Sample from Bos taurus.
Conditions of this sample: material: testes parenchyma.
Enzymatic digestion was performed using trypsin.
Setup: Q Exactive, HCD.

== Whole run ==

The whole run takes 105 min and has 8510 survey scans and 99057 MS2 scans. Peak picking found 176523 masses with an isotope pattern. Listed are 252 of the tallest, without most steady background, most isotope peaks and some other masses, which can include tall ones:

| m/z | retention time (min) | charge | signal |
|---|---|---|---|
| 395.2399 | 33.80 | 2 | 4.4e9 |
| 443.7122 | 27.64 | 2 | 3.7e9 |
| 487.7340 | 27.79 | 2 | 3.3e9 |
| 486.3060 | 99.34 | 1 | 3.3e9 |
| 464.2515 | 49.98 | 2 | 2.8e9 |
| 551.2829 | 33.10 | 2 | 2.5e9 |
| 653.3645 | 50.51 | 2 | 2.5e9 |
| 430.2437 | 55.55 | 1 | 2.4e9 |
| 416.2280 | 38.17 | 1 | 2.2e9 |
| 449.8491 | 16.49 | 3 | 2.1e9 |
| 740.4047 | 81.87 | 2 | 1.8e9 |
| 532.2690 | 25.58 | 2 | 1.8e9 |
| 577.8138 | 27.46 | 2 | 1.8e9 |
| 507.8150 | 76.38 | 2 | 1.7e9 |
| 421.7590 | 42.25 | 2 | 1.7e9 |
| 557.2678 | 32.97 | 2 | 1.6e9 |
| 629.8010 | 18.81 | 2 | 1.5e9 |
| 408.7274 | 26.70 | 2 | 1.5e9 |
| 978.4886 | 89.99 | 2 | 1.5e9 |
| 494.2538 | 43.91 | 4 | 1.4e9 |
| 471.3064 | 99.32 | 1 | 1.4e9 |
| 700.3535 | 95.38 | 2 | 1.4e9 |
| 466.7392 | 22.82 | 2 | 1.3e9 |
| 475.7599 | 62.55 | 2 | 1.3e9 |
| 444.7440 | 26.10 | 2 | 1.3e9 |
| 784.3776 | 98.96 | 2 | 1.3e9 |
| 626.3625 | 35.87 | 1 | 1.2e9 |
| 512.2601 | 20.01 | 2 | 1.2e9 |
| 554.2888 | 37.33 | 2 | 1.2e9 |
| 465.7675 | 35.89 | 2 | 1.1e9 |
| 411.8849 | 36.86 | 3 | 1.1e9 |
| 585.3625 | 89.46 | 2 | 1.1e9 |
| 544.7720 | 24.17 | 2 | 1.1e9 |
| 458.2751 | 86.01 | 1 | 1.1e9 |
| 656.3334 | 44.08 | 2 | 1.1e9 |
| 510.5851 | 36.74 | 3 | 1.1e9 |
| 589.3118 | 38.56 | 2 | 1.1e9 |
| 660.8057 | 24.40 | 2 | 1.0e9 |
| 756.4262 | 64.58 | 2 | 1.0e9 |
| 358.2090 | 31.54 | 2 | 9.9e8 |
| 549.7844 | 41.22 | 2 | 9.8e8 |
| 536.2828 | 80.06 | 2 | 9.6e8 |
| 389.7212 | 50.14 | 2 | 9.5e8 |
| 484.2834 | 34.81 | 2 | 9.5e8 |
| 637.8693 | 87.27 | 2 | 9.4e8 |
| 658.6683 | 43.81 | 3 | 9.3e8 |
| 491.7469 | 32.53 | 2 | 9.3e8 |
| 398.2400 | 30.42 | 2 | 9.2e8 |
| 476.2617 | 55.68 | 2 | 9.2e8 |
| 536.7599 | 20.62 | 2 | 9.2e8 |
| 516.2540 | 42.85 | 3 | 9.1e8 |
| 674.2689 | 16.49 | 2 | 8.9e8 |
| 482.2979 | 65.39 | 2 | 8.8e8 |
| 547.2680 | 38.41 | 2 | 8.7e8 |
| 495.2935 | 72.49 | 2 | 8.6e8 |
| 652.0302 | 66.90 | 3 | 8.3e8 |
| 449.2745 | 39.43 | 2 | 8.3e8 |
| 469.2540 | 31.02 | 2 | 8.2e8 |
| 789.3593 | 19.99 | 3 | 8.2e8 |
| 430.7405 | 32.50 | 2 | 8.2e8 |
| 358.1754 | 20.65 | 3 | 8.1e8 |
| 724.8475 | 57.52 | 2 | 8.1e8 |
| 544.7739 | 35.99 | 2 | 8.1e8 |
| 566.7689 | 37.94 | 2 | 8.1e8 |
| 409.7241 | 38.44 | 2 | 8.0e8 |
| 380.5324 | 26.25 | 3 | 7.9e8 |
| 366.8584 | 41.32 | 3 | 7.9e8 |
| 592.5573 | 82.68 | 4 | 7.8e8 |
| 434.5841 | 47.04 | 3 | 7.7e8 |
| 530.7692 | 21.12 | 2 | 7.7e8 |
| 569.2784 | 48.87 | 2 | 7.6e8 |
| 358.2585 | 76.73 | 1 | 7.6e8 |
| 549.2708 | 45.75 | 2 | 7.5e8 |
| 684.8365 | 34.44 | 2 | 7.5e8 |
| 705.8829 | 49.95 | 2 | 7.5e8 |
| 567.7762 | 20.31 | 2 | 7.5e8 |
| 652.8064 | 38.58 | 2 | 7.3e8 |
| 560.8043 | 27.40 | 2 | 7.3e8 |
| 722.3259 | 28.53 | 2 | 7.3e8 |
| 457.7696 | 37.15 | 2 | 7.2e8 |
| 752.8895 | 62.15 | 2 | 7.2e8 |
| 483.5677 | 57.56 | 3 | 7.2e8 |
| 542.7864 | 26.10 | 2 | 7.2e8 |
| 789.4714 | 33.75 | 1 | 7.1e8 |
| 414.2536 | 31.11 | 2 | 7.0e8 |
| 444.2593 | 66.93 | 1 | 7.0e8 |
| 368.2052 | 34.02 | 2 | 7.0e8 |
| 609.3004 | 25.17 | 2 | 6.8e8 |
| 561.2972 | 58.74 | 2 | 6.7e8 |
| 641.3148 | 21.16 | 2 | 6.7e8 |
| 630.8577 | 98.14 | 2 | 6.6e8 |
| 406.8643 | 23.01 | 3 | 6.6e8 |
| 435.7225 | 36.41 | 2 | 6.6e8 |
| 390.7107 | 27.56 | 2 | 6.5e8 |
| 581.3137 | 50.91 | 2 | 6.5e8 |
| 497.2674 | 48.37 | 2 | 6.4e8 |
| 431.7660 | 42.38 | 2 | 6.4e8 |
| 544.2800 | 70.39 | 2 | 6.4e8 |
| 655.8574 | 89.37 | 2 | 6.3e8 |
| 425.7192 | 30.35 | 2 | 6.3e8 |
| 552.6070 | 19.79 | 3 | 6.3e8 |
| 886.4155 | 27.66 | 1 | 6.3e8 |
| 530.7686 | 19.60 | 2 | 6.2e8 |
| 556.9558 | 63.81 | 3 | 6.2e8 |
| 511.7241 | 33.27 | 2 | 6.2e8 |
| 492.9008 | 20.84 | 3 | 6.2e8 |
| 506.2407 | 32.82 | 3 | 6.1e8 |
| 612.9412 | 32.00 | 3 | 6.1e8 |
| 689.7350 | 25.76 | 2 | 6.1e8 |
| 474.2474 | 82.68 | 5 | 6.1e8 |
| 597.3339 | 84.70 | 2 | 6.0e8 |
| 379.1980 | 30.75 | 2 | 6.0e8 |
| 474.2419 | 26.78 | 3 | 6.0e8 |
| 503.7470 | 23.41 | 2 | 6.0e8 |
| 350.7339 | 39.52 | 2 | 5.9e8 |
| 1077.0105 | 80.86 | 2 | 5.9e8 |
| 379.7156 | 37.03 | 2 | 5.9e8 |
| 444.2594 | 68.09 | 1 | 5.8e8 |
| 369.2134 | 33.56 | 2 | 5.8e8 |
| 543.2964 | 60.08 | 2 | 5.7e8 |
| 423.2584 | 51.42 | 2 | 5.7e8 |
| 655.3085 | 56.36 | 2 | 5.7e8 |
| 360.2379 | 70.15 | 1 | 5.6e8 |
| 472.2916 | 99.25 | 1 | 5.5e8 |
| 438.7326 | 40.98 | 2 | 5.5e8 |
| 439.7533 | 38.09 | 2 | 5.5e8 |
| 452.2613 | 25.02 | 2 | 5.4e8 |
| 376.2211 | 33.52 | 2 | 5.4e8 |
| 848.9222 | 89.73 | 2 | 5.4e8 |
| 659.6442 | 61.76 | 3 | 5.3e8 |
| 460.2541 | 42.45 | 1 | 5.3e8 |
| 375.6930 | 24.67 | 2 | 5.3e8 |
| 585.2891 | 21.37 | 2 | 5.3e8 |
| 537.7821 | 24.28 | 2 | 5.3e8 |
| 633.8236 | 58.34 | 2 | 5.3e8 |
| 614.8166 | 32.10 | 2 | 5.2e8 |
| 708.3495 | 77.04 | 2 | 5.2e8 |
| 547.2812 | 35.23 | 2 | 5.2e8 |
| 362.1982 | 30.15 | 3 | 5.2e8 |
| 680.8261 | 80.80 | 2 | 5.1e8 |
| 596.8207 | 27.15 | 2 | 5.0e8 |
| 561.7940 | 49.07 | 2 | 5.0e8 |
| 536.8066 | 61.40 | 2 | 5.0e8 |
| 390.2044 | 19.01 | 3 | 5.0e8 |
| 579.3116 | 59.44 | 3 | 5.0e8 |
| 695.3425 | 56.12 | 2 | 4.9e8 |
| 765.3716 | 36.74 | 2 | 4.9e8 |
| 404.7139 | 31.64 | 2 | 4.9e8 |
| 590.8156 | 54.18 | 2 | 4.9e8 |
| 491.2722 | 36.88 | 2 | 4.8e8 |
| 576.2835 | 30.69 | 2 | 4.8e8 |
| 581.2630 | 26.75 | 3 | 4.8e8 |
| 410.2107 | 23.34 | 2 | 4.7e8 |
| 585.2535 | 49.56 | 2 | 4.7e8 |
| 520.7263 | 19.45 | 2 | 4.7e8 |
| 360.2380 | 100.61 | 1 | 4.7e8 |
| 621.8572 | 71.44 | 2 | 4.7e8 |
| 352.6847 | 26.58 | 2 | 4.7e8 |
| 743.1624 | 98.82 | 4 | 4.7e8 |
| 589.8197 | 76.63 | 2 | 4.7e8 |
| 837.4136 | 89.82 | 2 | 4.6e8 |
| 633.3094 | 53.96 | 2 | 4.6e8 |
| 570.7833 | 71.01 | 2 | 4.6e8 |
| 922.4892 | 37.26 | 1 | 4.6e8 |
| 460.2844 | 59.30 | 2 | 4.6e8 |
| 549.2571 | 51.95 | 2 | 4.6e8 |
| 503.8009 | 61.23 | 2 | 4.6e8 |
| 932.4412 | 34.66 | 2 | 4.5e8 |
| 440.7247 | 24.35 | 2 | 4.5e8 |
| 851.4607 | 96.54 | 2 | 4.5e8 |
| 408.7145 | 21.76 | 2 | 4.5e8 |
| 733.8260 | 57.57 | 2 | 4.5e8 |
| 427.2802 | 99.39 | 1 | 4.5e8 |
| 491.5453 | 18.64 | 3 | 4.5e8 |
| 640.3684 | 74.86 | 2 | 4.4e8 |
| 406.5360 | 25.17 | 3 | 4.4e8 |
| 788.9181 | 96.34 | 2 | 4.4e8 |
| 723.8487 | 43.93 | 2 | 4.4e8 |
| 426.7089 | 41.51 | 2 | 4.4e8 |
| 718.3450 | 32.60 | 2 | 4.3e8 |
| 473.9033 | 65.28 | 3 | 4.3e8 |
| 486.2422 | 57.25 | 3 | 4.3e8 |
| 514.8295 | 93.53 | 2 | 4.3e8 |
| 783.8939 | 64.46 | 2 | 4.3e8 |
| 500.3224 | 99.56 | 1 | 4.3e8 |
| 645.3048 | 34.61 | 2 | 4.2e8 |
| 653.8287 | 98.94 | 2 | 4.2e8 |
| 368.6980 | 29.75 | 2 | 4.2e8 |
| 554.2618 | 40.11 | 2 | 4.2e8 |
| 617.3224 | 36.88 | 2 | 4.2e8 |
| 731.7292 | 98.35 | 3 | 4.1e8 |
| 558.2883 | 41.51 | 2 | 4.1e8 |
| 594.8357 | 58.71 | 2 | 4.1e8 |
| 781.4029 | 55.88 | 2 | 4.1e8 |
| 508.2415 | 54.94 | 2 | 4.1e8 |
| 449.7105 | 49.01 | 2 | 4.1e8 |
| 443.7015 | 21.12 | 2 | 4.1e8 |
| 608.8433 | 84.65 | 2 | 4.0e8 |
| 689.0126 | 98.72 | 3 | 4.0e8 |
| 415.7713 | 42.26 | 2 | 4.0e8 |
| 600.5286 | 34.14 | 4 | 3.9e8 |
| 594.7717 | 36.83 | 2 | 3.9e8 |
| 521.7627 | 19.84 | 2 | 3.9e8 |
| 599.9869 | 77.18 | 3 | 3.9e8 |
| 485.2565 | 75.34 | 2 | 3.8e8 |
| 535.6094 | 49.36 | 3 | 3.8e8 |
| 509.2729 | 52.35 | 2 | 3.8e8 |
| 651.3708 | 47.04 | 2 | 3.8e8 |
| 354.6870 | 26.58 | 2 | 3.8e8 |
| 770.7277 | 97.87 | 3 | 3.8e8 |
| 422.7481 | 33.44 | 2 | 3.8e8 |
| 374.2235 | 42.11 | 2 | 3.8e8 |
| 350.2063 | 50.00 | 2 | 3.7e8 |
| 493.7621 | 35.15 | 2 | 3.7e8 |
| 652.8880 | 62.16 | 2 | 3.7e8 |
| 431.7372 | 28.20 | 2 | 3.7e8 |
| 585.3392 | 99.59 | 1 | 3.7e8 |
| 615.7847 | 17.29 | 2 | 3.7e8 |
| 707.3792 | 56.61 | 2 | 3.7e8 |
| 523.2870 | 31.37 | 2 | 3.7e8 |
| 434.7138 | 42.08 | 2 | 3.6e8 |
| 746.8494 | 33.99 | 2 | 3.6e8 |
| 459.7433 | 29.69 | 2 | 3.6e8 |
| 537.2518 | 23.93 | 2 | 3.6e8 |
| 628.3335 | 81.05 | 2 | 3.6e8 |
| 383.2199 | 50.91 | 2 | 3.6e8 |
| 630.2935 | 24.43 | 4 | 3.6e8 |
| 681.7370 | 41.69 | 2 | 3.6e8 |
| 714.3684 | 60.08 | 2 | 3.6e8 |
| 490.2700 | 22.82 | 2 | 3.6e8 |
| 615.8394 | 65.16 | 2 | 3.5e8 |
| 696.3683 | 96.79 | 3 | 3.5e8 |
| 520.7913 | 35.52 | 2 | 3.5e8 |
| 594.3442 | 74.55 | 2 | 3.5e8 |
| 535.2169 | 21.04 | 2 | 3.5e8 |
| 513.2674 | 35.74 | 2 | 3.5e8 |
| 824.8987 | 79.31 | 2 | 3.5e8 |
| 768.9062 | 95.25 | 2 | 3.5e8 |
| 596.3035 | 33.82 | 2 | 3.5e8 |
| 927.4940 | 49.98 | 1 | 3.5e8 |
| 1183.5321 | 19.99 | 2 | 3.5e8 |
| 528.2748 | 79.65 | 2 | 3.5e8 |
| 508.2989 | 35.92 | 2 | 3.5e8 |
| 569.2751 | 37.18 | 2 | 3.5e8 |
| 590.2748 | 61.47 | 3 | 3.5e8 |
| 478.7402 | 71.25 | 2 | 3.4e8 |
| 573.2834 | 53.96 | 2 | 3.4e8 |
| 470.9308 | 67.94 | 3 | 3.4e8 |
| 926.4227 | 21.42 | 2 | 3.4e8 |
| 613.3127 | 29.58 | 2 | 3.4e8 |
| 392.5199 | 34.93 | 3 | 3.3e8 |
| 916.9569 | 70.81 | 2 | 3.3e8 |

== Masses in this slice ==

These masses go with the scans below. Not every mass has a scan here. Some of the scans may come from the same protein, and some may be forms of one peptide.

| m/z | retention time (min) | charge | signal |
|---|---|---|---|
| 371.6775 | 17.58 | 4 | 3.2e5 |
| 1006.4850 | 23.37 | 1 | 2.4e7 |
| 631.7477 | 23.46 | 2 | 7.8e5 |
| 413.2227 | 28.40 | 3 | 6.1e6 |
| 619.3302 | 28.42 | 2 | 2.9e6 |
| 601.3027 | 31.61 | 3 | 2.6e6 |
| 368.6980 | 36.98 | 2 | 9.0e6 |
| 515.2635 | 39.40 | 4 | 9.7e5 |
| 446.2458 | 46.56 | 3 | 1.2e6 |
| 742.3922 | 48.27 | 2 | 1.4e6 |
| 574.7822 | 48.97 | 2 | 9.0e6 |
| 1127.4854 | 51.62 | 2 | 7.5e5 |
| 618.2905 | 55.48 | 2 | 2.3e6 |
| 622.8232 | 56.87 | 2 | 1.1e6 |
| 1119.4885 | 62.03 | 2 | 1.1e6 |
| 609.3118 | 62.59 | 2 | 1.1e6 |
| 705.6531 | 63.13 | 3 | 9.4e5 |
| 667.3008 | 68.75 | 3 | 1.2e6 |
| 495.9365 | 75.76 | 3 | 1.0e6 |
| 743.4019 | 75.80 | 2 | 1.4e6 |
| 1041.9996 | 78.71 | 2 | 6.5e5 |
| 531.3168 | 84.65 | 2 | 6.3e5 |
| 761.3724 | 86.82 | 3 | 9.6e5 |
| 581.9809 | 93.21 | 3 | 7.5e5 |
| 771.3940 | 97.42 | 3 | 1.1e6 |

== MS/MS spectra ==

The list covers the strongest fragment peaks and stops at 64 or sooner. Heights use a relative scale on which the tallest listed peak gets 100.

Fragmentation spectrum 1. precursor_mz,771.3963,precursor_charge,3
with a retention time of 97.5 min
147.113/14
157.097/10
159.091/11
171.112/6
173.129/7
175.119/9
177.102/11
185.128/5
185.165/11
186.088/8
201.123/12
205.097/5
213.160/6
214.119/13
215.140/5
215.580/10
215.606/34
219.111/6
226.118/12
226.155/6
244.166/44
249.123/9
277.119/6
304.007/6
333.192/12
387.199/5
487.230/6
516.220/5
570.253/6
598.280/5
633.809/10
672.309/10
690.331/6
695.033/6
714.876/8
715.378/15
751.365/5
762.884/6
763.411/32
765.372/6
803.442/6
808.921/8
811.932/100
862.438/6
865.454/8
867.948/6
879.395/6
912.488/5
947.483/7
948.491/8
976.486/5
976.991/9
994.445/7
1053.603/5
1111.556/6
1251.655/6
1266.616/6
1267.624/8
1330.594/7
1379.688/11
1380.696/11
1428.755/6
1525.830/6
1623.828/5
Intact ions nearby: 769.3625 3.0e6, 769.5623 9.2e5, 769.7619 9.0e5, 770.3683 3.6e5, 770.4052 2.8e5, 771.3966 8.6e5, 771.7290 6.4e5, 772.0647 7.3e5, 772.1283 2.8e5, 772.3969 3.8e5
Fragment ions: 147.113 y1+ +K | 244.166 y2+ +P | 1053.603 y9+ | 1428.755 y12+ +PYD | 714.876 y12++ | 1525.830 y13+ +P | 763.411 y13++ | 811.932 y14++ +P | 976.486 y18++ | 157.097 b2+ +GV | 214.119 b3+ +G | 690.331 b8+ | 226.155 y2-H2O+ | 487.230 b6-H2O+ | 672.309 b8-H2O+ | 570.253 int(PPPYD) | 976.991 y18++ iso1
Match: GVGFGSGQPPPYDHLFEVALPK (confidence 0.90)
Source protein: TSC complex subunit 1 (TSC1, A0AAA9SWW0)

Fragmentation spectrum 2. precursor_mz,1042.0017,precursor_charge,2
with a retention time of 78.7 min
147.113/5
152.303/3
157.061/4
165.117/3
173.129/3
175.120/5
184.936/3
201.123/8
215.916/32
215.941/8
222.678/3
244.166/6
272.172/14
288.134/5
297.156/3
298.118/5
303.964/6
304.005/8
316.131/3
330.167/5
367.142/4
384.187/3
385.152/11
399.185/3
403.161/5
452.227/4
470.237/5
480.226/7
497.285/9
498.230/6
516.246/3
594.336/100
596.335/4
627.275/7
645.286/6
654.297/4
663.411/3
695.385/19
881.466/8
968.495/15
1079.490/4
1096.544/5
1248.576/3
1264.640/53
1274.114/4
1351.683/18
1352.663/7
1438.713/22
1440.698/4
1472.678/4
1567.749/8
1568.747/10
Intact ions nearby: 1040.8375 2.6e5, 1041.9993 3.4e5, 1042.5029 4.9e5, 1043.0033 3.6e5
Fragment ions: 175.120 y1+ +R | 272.172 y2+ +P | 497.285 y4+ +PQ | 594.336 y5+ +P | 695.385 y6+ +T | 881.466 y7+ +W | 968.495 y8+ +S | 1096.544 y9+ +Q | 1264.640 y11+ +PA | 1351.683 y12+ +S | 1438.713 y13+ +S | 1567.749 y14+ +E | 316.131 b2+ +EW | 403.161 b3+ +S | 516.246 b4+ +L | 645.286 b5+ +E | 298.118 b2-H2O+ | 385.152 b3-H2O+ | 498.230 b4-H2O+ | 627.275 b5-H2O+ | 288.134 a2+ | 173.129 int(SL-CO) | 201.123 int(SL) | 297.156 int(PAQ) | 330.167 int(SLE) | 384.187 int(SPAQ) | 1568.747 y14+ iso1
Match: EWSLESSPAQSWTPPQPR (confidence 0.99)
Source protein: ADP-ribosylation factor GTPase-activating protein 1 (ARFGAP1, F1MI54)

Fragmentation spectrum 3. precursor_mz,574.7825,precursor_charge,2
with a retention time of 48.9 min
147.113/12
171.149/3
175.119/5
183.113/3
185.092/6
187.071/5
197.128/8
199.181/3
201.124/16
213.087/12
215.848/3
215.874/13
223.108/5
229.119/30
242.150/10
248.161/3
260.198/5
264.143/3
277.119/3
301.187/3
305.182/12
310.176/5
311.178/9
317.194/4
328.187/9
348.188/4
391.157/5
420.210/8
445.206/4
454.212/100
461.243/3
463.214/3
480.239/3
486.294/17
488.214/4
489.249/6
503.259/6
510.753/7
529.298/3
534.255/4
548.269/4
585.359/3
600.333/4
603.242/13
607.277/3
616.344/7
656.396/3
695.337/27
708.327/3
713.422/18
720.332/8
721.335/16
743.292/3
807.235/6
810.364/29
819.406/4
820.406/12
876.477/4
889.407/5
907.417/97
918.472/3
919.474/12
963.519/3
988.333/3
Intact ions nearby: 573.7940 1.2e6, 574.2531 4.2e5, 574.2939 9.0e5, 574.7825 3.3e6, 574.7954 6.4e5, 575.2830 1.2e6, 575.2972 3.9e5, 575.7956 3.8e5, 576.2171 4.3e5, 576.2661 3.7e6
Fragment ions: 147.113 y1+ +K | 248.161 y2+ +T | 305.182 y3+ +G | 420.210 y4+ +D | 548.269 y5+ +Q | 695.337 y6+ +F | 810.364 y7+ +D | 907.417 y8+ +P | 454.212 y8++ | 510.753 y9++ +L | 242.150 b3+ +GAL | 889.407 y8-H2O+ | 445.206 y8-H2O++ | 185.092 int(PD-CO) | 213.087 int(PD) | 488.214 int(PDFQ) | 603.242 int(PDFQD)
Match: GALPDFQDGTK (confidence 0.99)
Source protein: peptidylprolyl isomerase (AIP, Q3SZ99)

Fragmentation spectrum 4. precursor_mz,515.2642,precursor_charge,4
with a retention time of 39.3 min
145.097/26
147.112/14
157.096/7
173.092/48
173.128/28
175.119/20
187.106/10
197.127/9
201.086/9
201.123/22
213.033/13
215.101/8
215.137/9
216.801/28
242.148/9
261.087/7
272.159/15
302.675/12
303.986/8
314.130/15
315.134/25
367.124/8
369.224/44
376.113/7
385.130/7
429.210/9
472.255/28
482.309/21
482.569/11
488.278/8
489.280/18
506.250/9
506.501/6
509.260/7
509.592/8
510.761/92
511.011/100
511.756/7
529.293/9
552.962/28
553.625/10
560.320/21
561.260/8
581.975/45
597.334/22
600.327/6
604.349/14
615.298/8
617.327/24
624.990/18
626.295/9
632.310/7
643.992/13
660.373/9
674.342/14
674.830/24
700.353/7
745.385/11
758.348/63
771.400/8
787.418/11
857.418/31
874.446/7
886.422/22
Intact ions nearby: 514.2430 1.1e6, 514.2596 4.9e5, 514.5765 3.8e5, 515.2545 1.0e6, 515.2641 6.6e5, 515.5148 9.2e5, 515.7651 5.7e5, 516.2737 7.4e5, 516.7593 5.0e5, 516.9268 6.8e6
Fragment ions: 175.119 y1+ +R | 242.148 b2+ +IQ | 488.278 b4+ +VF | 617.327 b5+ +E | 674.342 b6+ +G | 745.385 b7+ +A | 874.446 b8+ +E | 857.418 b8-NH3+ | 510.761 precursor-H2O++++ | 511.011 precursor-NH3++++
Match: IQVFEGAEDNLPDRDALR (confidence 0.45)
Source protein: Glycerate kinase (GLYCTK, Q2KJF7), if the peptide is right

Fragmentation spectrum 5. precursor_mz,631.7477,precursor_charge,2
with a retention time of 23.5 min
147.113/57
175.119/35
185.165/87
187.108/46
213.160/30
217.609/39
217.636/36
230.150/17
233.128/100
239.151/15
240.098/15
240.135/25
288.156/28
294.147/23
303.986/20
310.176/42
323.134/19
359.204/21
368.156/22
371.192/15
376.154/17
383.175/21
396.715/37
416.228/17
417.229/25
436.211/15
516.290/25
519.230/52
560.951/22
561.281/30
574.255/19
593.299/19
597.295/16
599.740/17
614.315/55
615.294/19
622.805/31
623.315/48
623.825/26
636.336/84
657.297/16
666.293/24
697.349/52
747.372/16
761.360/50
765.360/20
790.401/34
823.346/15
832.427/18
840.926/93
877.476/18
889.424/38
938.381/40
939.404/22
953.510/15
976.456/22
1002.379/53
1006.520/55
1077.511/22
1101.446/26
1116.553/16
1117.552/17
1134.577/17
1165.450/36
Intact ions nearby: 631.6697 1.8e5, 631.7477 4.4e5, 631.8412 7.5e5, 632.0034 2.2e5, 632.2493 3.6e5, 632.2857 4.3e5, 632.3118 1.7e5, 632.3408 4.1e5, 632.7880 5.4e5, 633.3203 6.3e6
Fragment ions: 147.113 y1+ +K | 294.147 y2+ +M(ox) | 657.297 y5+ +AEY | 1002.379 y8+ +DDD | 1165.450 y9+ +Y | 376.154 b3+ +PYD | 230.150 y2-CH4SO+ | 593.299 y5-CH4SO+ | 938.381 y8-CH4SO+ | 1101.446 y9-CH4SO+ | 233.128 a2+
Match: PYDDDAEYM(ox)K (confidence 0.80)
Source protein: Protein flightless-1 homolog (FLII, A0AAA9TC31), if the peptide is right

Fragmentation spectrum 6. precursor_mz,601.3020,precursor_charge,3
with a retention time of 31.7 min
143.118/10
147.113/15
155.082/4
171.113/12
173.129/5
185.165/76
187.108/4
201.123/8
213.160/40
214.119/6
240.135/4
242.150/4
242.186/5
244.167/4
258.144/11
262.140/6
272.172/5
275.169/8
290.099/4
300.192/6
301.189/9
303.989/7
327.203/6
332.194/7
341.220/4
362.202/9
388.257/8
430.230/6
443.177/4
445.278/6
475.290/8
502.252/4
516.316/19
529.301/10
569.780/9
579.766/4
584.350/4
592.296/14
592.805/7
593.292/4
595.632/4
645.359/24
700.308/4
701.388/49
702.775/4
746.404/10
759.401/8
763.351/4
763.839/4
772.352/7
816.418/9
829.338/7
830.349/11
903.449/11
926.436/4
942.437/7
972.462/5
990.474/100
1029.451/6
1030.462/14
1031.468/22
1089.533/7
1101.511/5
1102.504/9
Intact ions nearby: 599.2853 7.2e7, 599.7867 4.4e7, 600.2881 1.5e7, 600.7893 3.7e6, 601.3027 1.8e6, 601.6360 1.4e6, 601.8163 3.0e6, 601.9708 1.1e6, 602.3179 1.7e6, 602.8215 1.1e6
Fragment ions: 147.113 y1+ +K | 332.194 y3+ +NA | 445.278 y4+ +L | 516.316 y5+ +A | 645.359 y6+ +E | 746.404 y7+ +T | 242.186 b2+ +KL | 201.123 y2-NH3+ | 1101.511 y11-NH3+ | 772.352 y15-NH3++ | 595.632 precursor-NH3+++
Match: KLPTEN(deam)GSNNTEALNAK (confidence 0.60); KLPTENGSN(deam)NTEALNAK (confidence 0.20); KLPTENGSNN(deam)TEALNAK (confidence 0.10)
The site of the modification is ambiguous.
Source protein: Myosin light chain kinase, smooth muscle (MYLK, A0AAA9SPU5)

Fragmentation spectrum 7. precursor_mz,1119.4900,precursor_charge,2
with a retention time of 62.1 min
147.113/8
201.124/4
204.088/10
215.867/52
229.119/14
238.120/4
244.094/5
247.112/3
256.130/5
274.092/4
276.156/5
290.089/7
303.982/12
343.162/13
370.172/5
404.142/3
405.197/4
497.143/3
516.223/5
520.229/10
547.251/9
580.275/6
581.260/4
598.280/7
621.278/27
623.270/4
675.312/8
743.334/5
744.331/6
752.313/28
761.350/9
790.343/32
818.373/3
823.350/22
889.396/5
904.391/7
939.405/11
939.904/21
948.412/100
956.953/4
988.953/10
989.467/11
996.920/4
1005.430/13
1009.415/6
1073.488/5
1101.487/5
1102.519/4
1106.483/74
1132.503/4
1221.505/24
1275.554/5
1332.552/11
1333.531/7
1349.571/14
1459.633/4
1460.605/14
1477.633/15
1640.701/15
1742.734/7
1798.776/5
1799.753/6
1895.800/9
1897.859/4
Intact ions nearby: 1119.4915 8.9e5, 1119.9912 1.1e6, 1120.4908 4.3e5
Fragment ions: 147.113 y1+ +K | 276.156 y2+ +E | 405.197 y3+ +E | 520.229 y4+ +D | 621.278 y5+ +T | 752.313 y6+ +M | 823.350 y7+ +A | 1009.415 y8+ +W | 1106.483 y9+ +P | 1221.505 y10+ +D | 1349.571 y11+ +Q | 1477.633 y12+ +Q | 1640.701 y13+ +Y | 1798.776 y15+ +GT | 1895.800 y16+ +P | 948.412 y16++ | 1005.430 y17++ +N | 229.119 b2+ +VE | 343.162 b3+ +N | 598.280 b6+ +PGT | 761.350 b7+ +Y | 889.396 b8+ +Q | 1132.503 b10+ +QD | 1332.552 y11-NH3+ | 1459.633 y12-H2O+ | 1460.605 y12-NH3+ | 939.405 y16-H2O++ | 939.904 y16-NH3++ | 996.920 y17-NH3++ | 580.275 b6-H2O+ | 581.260 b6-NH3+ | 743.334 b7-H2O+ | 744.331 b7-NH3+ | 201.124 a2+ | 238.120 int(PGT-H2O) | 244.094 int(EN) | 256.130 int(PGT) | 370.172 int(NPGT) | 547.251 int(PGTYQ) | 675.312 int(PGTYQQ)
Match: VENPGTYQQDPWAMTDEEK (confidence 0.99)
Source protein: peptidylprolyl isomerase (AIP, Q3SZ99)

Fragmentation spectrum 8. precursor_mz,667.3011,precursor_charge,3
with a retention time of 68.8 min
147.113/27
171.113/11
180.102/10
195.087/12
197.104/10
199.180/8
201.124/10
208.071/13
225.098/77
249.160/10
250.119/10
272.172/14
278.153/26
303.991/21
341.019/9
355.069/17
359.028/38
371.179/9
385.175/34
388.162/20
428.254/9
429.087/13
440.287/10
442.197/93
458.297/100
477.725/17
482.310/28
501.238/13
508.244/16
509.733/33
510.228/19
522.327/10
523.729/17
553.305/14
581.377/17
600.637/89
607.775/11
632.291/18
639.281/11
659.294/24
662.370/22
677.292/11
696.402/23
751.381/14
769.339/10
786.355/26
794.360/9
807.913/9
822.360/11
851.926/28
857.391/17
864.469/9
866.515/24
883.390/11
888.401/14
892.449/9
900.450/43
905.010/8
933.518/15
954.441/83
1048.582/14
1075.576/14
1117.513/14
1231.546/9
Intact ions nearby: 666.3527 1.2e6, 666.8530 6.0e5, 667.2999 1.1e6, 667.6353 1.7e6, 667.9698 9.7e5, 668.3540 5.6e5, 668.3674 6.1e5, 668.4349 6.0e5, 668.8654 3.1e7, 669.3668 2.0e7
Fragment ions: 147.113 y1+ +K | 278.153 y2+ +M | 508.244 y4+ +TE | 639.281 y5+ +M | 786.355 y6+ +F | 857.391 y7+ +A | 954.441 y8+ +P | 477.725 y8++ | 1117.513 y9+ +Y | 1231.546 y10+ +N | 888.401 y14++ | 225.098 b2+ +SH | 388.162 b3+ +Y | 501.238 b4+ +L | 632.291 b5+ +M | 769.339 b6+ +H | 385.175 b6++ | 883.390 b7+ +N | 442.197 b7++ | 523.729 b8++ +Y | 607.775 b10++ +PA | 197.104 a2+ | 677.292 int(PAFMTE)
Match: SHYLMHNYPAFMTEMK (confidence 0.99)
Source protein: Paternally expressed 10 (PEG10, A0AAA9TQR4)

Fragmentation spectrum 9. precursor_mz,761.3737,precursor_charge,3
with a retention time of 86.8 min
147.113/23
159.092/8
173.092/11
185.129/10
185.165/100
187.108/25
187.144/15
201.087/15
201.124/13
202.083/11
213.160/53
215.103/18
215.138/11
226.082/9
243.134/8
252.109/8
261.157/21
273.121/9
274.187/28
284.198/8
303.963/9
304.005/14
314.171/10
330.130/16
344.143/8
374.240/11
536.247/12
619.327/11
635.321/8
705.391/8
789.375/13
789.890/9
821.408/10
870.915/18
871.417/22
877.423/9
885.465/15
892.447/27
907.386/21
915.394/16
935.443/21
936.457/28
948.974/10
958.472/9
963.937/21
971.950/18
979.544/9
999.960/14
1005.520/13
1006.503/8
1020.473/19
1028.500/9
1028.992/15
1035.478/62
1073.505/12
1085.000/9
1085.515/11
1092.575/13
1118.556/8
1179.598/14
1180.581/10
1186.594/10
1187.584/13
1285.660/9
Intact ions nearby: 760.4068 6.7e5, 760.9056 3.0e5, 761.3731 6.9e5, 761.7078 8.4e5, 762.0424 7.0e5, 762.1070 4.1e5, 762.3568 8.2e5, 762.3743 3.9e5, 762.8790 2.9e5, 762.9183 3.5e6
Fragment ions: 147.113 y1+ +K | 261.157 y2+ +N | 374.240 y3+ +L | 821.408 y7+ | 958.472 y8+ +H | 1073.505 y9+ +D | 1186.594 y10+ +L | 1285.660 y11+ +V | 789.375 y13++ +YE | 870.915 y14++ +Y | 935.443 y15++ +E | 999.960 y16++ +E | 1035.478 y17++ +A | 1085.000 y18++ +V | 213.160 b2+ +LV | 284.198 b3+ +A | 185.165 a2+ | 330.130 int(AEE) | 871.417 y14++ iso1
Match: LVAEEYYEVLDHC(cam)SSILNK (confidence 0.99)
Source protein: peptidylprolyl isomerase (AIP, Q3SZ99)

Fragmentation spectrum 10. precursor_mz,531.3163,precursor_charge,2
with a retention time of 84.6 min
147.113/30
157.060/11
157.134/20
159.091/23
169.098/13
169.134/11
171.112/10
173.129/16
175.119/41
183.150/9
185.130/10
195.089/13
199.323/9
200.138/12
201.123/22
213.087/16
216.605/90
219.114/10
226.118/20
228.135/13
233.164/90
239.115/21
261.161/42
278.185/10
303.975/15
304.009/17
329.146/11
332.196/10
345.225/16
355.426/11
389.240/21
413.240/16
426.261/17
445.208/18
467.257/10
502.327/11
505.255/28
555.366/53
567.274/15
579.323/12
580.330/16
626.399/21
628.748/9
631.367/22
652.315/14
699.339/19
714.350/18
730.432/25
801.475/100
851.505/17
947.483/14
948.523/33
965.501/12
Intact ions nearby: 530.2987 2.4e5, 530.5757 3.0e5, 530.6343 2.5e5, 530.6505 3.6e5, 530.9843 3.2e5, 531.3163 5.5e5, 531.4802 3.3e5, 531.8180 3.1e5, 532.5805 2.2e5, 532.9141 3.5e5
Fragment ions: 147.113 y1+ +K | 389.240 y3+ +LE | 502.327 y4+ +I | 631.367 y5+ +E | 730.432 y6+ +V | 801.475 y7+ +A | 948.523 y8+ +F | 261.161 b2+ +IF | 332.196 b3+ +A | 233.164 a2+ | 413.240 int(AVEI)
Match: IFAVEILEK (confidence 0.99)
Source protein: Tudor domain-containing protein 7 (TDRD7, A6QLE1)

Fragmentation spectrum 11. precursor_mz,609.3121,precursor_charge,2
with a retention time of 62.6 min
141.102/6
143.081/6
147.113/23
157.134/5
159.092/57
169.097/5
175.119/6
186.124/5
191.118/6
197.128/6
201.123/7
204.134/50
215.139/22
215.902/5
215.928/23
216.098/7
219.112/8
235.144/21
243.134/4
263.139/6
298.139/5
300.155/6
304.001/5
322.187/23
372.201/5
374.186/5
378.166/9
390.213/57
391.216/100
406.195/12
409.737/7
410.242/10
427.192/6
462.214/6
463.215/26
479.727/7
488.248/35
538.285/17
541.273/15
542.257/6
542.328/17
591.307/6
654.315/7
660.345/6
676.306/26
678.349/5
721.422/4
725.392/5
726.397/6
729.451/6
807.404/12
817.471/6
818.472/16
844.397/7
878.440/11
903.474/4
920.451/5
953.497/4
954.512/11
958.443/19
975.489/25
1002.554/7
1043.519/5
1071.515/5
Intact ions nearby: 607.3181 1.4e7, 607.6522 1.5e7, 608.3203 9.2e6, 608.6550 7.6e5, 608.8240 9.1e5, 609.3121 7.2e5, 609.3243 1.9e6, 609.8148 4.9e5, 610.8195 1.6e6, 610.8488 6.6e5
Fragment ions: 175.119 y1+ +R | 322.187 y2+ +F | 807.404 y6+ | 878.440 y7+ +A | 975.489 y8+ +P | 488.248 y8++ | 243.134 b2+ +EI | 660.345 y5-H2O+ | 215.139 a2+
Match: EIPAEQLDFR (confidence 0.99)
Source protein: Myosin light chain kinase, smooth muscle (MYLK, A0AAA9SPU5)

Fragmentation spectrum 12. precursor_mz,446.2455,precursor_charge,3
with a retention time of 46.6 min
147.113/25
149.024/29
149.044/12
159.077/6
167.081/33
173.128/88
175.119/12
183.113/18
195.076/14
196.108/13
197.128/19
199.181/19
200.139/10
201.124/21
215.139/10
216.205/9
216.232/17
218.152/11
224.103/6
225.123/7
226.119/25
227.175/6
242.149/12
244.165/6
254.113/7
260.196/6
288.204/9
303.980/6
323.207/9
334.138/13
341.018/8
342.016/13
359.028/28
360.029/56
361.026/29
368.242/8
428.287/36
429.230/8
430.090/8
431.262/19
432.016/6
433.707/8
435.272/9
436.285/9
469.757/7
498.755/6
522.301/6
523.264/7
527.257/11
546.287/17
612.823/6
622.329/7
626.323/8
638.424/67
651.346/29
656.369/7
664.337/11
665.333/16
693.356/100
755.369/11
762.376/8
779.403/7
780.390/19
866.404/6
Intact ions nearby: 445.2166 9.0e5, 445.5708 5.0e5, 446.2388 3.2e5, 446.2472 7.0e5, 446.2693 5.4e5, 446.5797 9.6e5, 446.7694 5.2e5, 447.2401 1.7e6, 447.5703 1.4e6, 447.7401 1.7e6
Fragment ions: 147.113 y1+ +K | 527.257 y4+ +ENH | 626.323 y5+ +V | 755.369 y6+ +E | 498.755 y8++ +LQ | 866.404 y7-NH3+ | 433.707 y7-NH3++ | 323.207 b3-H2O+ | 200.139 a2+
Match: QVLLQEVENHK (confidence 0.85)
Source protein: BCL2 interacting protein 1 (BNIP1, A0ABI0NZA1)

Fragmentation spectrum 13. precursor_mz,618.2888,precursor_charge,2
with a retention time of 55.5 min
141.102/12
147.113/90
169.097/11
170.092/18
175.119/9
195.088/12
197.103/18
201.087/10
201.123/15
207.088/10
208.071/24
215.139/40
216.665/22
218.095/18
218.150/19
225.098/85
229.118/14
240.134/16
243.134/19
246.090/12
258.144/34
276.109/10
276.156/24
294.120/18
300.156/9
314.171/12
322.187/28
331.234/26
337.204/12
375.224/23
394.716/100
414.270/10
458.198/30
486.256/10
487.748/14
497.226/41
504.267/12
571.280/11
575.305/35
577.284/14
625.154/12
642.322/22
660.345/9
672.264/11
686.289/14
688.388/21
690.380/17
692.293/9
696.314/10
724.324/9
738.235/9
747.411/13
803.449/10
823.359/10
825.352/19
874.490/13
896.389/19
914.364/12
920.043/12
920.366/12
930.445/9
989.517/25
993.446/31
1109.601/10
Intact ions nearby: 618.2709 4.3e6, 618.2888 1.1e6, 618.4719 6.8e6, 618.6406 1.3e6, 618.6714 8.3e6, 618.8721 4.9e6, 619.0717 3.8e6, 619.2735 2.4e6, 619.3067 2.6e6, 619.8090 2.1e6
Fragment ions: 175.119 y1+ +R | 322.187 y2+ +F | 696.314 y5+ +QMD | 825.352 y6+ +E | 896.389 y7+ +A | 993.446 y8+ +P | 497.226 y8++ | 243.134 b2+ +EI | 215.139 a2+
Match: EIPAEQMDFR (confidence 0.99)
Source protein: Myosin light chain kinase, smooth muscle (MYLK, A0AAA9SPU5)

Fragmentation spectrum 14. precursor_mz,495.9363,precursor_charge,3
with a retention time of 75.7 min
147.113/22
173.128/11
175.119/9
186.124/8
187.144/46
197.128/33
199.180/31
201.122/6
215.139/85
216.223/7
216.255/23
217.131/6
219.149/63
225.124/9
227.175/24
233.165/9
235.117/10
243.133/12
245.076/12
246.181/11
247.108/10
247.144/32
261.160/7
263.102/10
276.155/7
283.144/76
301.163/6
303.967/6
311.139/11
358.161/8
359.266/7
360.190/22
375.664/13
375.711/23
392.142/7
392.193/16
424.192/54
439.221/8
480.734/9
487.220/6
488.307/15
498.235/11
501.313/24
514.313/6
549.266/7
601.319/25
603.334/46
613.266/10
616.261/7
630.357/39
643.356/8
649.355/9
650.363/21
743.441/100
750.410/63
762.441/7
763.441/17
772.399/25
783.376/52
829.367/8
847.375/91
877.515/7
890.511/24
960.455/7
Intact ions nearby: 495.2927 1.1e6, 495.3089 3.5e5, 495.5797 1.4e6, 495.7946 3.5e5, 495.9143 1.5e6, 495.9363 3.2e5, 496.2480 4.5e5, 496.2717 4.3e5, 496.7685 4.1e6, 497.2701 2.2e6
Fragment ions: 147.113 y1+ +K | 276.155 y2+ +E | 601.319 y5+ +PLD | 301.163 y5++ | 514.313 b4+ | 643.356 b5+ +E | 772.399 b6+ +E
Match: RFPLEEIPLDEK (confidence 0.90)
Source protein: 1-acylglycerol-3-phosphate O-acyltransferase 3 (AGPAT3, G5E5P6)
Probable second peptide in the scan: VFLENVIR, charge 2, m/z 495.29; its peaks: 175.119 y1+ | 247.144 b2+ | 501.313 y4+ | 630.357 y5+ | 743.441 y6+ | 890.511 y7+

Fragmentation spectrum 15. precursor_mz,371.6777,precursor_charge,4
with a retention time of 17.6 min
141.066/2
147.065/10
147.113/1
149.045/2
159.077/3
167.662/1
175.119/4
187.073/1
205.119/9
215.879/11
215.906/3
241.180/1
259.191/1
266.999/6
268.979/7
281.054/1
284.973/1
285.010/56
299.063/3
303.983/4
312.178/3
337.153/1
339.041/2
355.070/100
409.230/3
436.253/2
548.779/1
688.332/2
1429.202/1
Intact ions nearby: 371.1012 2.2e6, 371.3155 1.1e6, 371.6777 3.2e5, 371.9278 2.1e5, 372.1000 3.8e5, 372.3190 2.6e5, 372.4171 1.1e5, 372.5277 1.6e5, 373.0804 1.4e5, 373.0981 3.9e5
Fragment ions: 175.119 y1+ +R | 312.178 y2+ +H | 409.230 y3+ +P | 205.119 y3++ | 548.779 y9++ | 187.073 b2+ +GE | 159.077 a2+
Match: GESNSDRLTDPHR (confidence 0.90)
Source protein: Melanoma inhibitory activity protein 2 (MIA2, A0A3Q1MUH0)

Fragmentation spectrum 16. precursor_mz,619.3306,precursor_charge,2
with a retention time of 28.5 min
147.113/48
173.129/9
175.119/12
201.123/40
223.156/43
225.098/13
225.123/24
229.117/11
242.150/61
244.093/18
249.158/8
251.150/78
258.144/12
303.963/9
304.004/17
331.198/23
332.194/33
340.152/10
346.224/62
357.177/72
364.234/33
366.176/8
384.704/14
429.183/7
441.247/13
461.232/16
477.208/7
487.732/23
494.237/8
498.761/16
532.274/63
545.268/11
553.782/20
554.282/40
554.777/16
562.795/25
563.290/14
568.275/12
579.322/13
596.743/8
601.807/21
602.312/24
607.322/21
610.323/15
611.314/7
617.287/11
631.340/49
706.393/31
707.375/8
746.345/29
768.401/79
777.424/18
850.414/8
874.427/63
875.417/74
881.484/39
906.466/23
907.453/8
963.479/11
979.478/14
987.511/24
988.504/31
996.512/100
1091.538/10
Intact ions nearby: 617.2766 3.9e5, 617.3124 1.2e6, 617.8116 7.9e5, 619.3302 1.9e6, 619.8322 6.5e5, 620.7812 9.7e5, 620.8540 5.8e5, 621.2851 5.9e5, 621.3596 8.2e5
Fragment ions: 147.113 y1+ +K | 332.194 y3+ +GQ | 461.232 y4+ +E | 532.274 y5+ +A | 631.340 y6+ +V | 768.401 y7+ +H | 384.704 y7++ | 881.484 y8+ +L | 441.247 y8++ | 996.512 y9+ +D | 498.761 y9++ | 562.795 y10++ +Q | 242.150 b2+ +LQ | 357.177 b3+ +D | 607.322 b5+ +LH | 706.393 b6+ +V | 777.424 b7+ +A | 906.466 b8+ +E | 963.479 b9+ +G | 1091.538 b10+ +Q | 258.144 y2-NH3+ | 979.478 y9-NH3+ | 553.782 y10-H2O++ | 554.282 y10-NH3++ | 225.123 b2-NH3+ | 340.152 b3-NH3+ | 579.322 a5+ | 610.323 precursor-H2O++ | 201.123 int(DL-CO) | 223.156 int(LH-CO) | 229.117 int(DL) | 244.093 int(QD) | 251.150 int(LH) | 366.176 int(DLH) | 494.237 int(QDLH)
Match: LQDLHVAEGQK (confidence 0.99)
Source protein: Myosin light chain kinase, smooth muscle (MYLK, A0AAA9SPU5)

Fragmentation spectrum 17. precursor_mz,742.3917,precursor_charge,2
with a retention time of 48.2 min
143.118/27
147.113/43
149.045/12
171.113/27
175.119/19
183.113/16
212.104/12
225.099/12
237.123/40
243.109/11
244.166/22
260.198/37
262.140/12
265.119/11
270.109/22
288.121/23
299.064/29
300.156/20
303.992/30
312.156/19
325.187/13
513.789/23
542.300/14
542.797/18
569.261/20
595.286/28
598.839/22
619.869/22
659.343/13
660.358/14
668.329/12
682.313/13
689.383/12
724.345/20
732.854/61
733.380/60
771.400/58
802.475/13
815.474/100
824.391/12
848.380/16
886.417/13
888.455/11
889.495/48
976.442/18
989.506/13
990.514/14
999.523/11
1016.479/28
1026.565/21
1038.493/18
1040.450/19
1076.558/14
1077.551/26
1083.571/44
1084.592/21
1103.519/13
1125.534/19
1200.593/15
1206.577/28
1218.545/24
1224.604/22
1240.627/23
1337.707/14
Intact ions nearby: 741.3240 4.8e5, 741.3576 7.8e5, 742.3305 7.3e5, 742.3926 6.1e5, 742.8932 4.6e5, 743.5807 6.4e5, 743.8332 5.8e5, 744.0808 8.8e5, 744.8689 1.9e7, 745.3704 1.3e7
Fragment ions: 147.113 y1+ +K | 260.198 y2+ +L | 689.383 y6+ | 802.475 y7+ +L | 889.495 y8+ +S | 1026.565 y9+ +H | 513.789 y9++ | 1083.571 y10+ +G | 542.300 y10++ | 598.839 y11++ +L | 288.121 b3+ +ASE | 595.286 b6+ +LGH | 682.313 b7+ +S | 1038.493 b10+ +LNE | 1125.534 b11+ +S | 1224.604 b12+ +V | 270.109 b3-H2O+ | 1206.577 b12-H2O+ | 733.380 precursor-H2O++ | 300.156 int(ELG) | 542.797 y10++ iso1
Match: ASELGHSLNESVLK (confidence 0.99)
Source protein: ADP-ribosylation factor GTPase-activating protein 1 (ARFGAP1, F1MI54)

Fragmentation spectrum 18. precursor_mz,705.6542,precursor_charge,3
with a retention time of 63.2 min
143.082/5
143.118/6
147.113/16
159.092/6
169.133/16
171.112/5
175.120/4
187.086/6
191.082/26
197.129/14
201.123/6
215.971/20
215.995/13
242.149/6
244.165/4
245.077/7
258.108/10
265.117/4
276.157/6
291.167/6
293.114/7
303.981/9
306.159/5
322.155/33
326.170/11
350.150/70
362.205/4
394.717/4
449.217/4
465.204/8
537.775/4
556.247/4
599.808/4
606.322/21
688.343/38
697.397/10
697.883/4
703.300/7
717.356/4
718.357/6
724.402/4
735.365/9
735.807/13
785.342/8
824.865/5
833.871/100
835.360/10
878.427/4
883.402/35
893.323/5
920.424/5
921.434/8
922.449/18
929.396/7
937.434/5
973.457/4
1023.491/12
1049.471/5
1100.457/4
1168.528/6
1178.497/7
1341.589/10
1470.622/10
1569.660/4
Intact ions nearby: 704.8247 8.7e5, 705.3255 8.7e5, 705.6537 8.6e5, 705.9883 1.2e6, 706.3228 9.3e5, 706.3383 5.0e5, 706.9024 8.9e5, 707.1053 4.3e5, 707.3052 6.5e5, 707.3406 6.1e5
Fragment ions: 147.113 y1+ +K | 276.157 y2+ +E | 920.424 y7+ | 1049.471 y8+ +E | 1178.497 y9+ +E | 1341.589 y10+ +Y | 1470.622 y11+ +E | 735.807 y11++ | 1569.660 y12+ +V | 785.342 y12++ | 833.871 y13++ +P | 556.247 y13+++ | 883.402 y14++ +V | 350.150 b2+ +YW | 449.217 b3+ +V | 937.434 b7+ | 824.865 y13-H2O++ | 322.155 a2+ | 169.133 int(VP-CO) | 197.129 int(VP) | 265.117 int(EY-CO) | 293.114 int(EY) | 326.170 int(PVE) | 159.092 W immonium
Match: YWVPVEYEEEEKEEEK (confidence 0.99)
Source protein: Protein flightless-1 homolog (FLII, A0AAA9TC31)
Probable second peptide in the scan: AADETWEPFASGK, charge 2, m/z 704.82; its peaks: 143.082 b2+ | 258.108 b3+ | 291.167 y3+ | 362.205 y4+ | 606.322 y6+ | 735.365 y7+

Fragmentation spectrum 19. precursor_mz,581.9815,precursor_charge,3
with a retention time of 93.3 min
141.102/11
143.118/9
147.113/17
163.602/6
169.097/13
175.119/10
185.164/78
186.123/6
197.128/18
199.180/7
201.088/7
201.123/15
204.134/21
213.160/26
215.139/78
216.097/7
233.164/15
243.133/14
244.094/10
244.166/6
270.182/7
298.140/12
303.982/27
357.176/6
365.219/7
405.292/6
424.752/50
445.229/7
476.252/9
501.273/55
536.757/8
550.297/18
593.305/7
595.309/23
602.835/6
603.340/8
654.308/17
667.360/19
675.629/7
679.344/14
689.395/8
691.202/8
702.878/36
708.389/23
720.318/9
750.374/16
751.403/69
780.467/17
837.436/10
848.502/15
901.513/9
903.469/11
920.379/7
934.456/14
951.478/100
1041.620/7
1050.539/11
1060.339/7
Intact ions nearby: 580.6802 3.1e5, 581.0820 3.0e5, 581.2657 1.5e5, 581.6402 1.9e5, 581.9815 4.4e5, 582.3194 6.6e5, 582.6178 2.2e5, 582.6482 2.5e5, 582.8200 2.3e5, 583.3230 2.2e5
Compared with scan 11, this peptide measures about 526.31 Da heavier. The peaks in common include that scan's b2+. Shifted by that mass, divided by the ion's charge: that scan's y2+ to 848.502 (y7+ here), y8++ to 751.403 (y13++ here).
Fragment ions: 147.113 y1+ +K | 204.134 y2+ +G | 848.502 y7+ | 424.752 y7++ | 602.835 y10++ +QLD | 667.360 y11++ +E | 702.878 y12++ +A | 751.403 y13++ +P | 501.273 y13+++ | 243.133 b2+ +EI | 186.123 y2-H2O+ | 215.139 a2+ | 298.140 int(PAE) | 357.176 int(QLD) | 654.308 int(PAEQLD) | 603.340 y10++ iso1
Match: EIPAEQLDFRDLLGK (confidence 0.99)
Source protein: Myosin light chain kinase, smooth muscle (MYLK, A0AAA9SPU5)

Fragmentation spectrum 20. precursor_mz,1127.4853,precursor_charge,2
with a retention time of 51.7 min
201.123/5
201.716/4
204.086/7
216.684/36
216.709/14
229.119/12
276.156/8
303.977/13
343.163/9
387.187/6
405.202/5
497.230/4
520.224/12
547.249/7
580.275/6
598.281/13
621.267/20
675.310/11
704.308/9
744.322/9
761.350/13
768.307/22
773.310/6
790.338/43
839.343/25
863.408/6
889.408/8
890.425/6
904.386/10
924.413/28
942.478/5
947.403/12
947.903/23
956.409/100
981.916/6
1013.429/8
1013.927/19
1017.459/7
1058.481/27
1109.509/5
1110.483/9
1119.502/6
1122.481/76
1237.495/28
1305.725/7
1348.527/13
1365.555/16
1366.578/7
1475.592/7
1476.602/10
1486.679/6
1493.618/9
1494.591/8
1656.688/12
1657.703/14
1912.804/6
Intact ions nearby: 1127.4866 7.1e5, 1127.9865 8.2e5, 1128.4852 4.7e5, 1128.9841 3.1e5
Against scan 7, this peptide measures about 15.99 Da heavier. The peaks in common include that scan's b3+, b6+, b7+, b8+, y2+, y3+, y4+ and y5+. Moved by the same mass: scan 7's y6+ to 768.307, y7+ to 839.343, y9+ to 1122.481, y10+ to 1237.495, y11+ to 1365.555.
Fragment ions: 276.156 y2+ +EK | 405.202 y3+ +E | 520.224 y4+ +D | 621.267 y5+ +T | 768.307 y6+ +M(ox) | 839.343 y7+ +A | 1122.481 y9+ +PW | 1237.495 y10+ +D | 1365.555 y11+ +Q | 1493.618 y12+ +Q | 1656.688 y13+ +Y | 956.409 y16++ +PGT | 1013.429 y17++ +N | 229.119 b2+ +VE | 343.163 b3+ +N | 497.230 b5+ +PG | 598.281 b6+ +T | 761.350 b7+ +Y | 889.408 b8+ +Q | 1017.459 b9+ +Q | 1486.679 b13+ | 387.187 y3-H2O+ | 704.308 y6-CH4SO+ | 1058.481 y9-CH4SO+ | 1348.527 y11-NH3+ | 1475.592 y12-H2O+ | 1476.602 y12-NH3+ | 924.413 y16-CH4SO++ | 947.403 y16-H2O++ | 947.903 y16-NH3++ | 580.275 b6-H2O+ | 744.322 b7-NH3+ | 201.123 a2+ | 547.249 int(PGTYQ) | 675.310 int(PGTYQQ) | 1657.703 y13+ iso1
Match: VENPGTYQQDPWAM(ox)TDEEK (confidence 0.99)
Source protein: peptidylprolyl isomerase (AIP, Q3SZ99)

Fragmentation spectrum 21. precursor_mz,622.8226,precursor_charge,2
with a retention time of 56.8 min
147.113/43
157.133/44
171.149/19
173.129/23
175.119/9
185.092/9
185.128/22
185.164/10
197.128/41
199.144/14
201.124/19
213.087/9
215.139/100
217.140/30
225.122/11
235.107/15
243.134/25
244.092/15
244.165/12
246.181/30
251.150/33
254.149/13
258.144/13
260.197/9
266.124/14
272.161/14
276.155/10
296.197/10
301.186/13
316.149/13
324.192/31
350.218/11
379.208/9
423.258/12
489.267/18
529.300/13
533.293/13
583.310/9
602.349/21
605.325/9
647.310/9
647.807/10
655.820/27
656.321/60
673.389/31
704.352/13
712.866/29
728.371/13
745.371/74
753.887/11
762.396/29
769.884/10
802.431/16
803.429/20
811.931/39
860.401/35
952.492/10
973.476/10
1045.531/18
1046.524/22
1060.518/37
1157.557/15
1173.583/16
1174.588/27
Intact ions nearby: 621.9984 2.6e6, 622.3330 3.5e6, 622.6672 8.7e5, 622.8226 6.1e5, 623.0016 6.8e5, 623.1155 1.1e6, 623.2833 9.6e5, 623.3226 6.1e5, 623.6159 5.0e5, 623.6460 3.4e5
Fragment ions: 147.113 y1+ +K | 260.197 y2+ +L | 533.293 y5+ +SGE | 745.371 y7+ +PD | 860.401 y8+ +D | 973.476 y9+ +L | 1060.518 y10+ +S | 1173.583 y11+ +L | 185.128 b2+ +AL | 272.161 b3+ +S | 316.149 y6-NH3++ | 254.149 b3-H2O+ | 157.133 a2+ | 244.165 a3+
Match: ALSLDPDSGELK (confidence 0.99)
Source protein: Glycerate kinase (GLYCTK, Q2KJF7)
Probable second peptide in the scan: EIVVIHQDQEALNEVK, charge 3, m/z 622.00; its peaks: 243.134 b2+ | 246.181 y2+ | 489.267 y4+ | 602.349 y5+ | 673.389 y6+ | 802.431 y7+

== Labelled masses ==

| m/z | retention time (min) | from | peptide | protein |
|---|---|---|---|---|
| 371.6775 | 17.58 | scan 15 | GESNSDRLTDPHR | MIA2 |
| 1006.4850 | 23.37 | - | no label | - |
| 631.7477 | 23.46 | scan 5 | PYDDDAEYM(ox)K (uncertain) | FLII, if the peptide is right |
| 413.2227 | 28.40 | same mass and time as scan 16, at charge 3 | LQDLHVAEGQK | MYLK |
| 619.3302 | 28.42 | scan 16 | LQDLHVAEGQK | MYLK |
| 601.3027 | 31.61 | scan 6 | KLPTEN(deam)GSNNTEALNAK (site uncertain) | MYLK |
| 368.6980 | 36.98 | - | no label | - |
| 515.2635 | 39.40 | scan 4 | IQVFEGAEDNLPDRDALR (only a guess) | GLYCTK, if the peptide is right |
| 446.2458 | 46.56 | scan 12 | QVLLQEVENHK | BNIP1 |
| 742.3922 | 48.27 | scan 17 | ASELGHSLNESVLK | ARFGAP1 |
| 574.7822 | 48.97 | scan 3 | GALPDFQDGTK | AIP |
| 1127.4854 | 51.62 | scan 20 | VENPGTYQQDPWAM(ox)TDEEK | AIP |
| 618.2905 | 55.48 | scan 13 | EIPAEQMDFR | MYLK |
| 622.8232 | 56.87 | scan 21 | ALSLDPDSGELK | GLYCTK |
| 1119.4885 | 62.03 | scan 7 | VENPGTYQQDPWAMTDEEK | AIP |
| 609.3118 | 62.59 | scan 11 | EIPAEQLDFR | MYLK |
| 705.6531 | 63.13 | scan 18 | YWVPVEYEEEEKEEEK | FLII |
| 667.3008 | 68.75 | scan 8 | SHYLMHNYPAFMTEMK | PEG10 |
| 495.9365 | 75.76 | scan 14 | RFPLEEIPLDEK | AGPAT3 |
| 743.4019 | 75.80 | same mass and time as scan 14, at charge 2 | RFPLEEIPLDEK | AGPAT3 |
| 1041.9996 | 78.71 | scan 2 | EWSLESSPAQSWTPPQPR | ARFGAP1 |
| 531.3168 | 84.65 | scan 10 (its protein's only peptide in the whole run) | IFAVEILEK | TDRD7 (rests on one peptide) |
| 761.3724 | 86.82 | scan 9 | LVAEEYYEVLDHC(cam)SSILNK | AIP |
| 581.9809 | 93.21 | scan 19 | EIPAEQLDFRDLLGK | MYLK |
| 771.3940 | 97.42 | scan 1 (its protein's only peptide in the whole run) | GVGFGSGQPPPYDHLFEVALPK | TSC1 (rests on one peptide) |

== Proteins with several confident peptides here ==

- Scans 2 and 17: 2 peptides of ADP-ribosylation factor GTPase-activating protein 1 (ARFGAP1, F1MI54). These scans cover residues 123-140 and 250-263 of its 425 residues.
- Scans 3, 7, 9 and 20: 3 peptides of peptidylprolyl isomerase (AIP, Q3SZ99). These scans cover residues 23-33, 157-175 and 242-260 of its 330 residues.
- Scans 6, 11, 13, 16 and 19: 5 peptides of Myosin light chain kinase, smooth muscle (MYLK, A0AAA9SPU5). These scans cover residues 935-949, 963-972, 1036-1052 and 1330-1340 of its 2145 residues.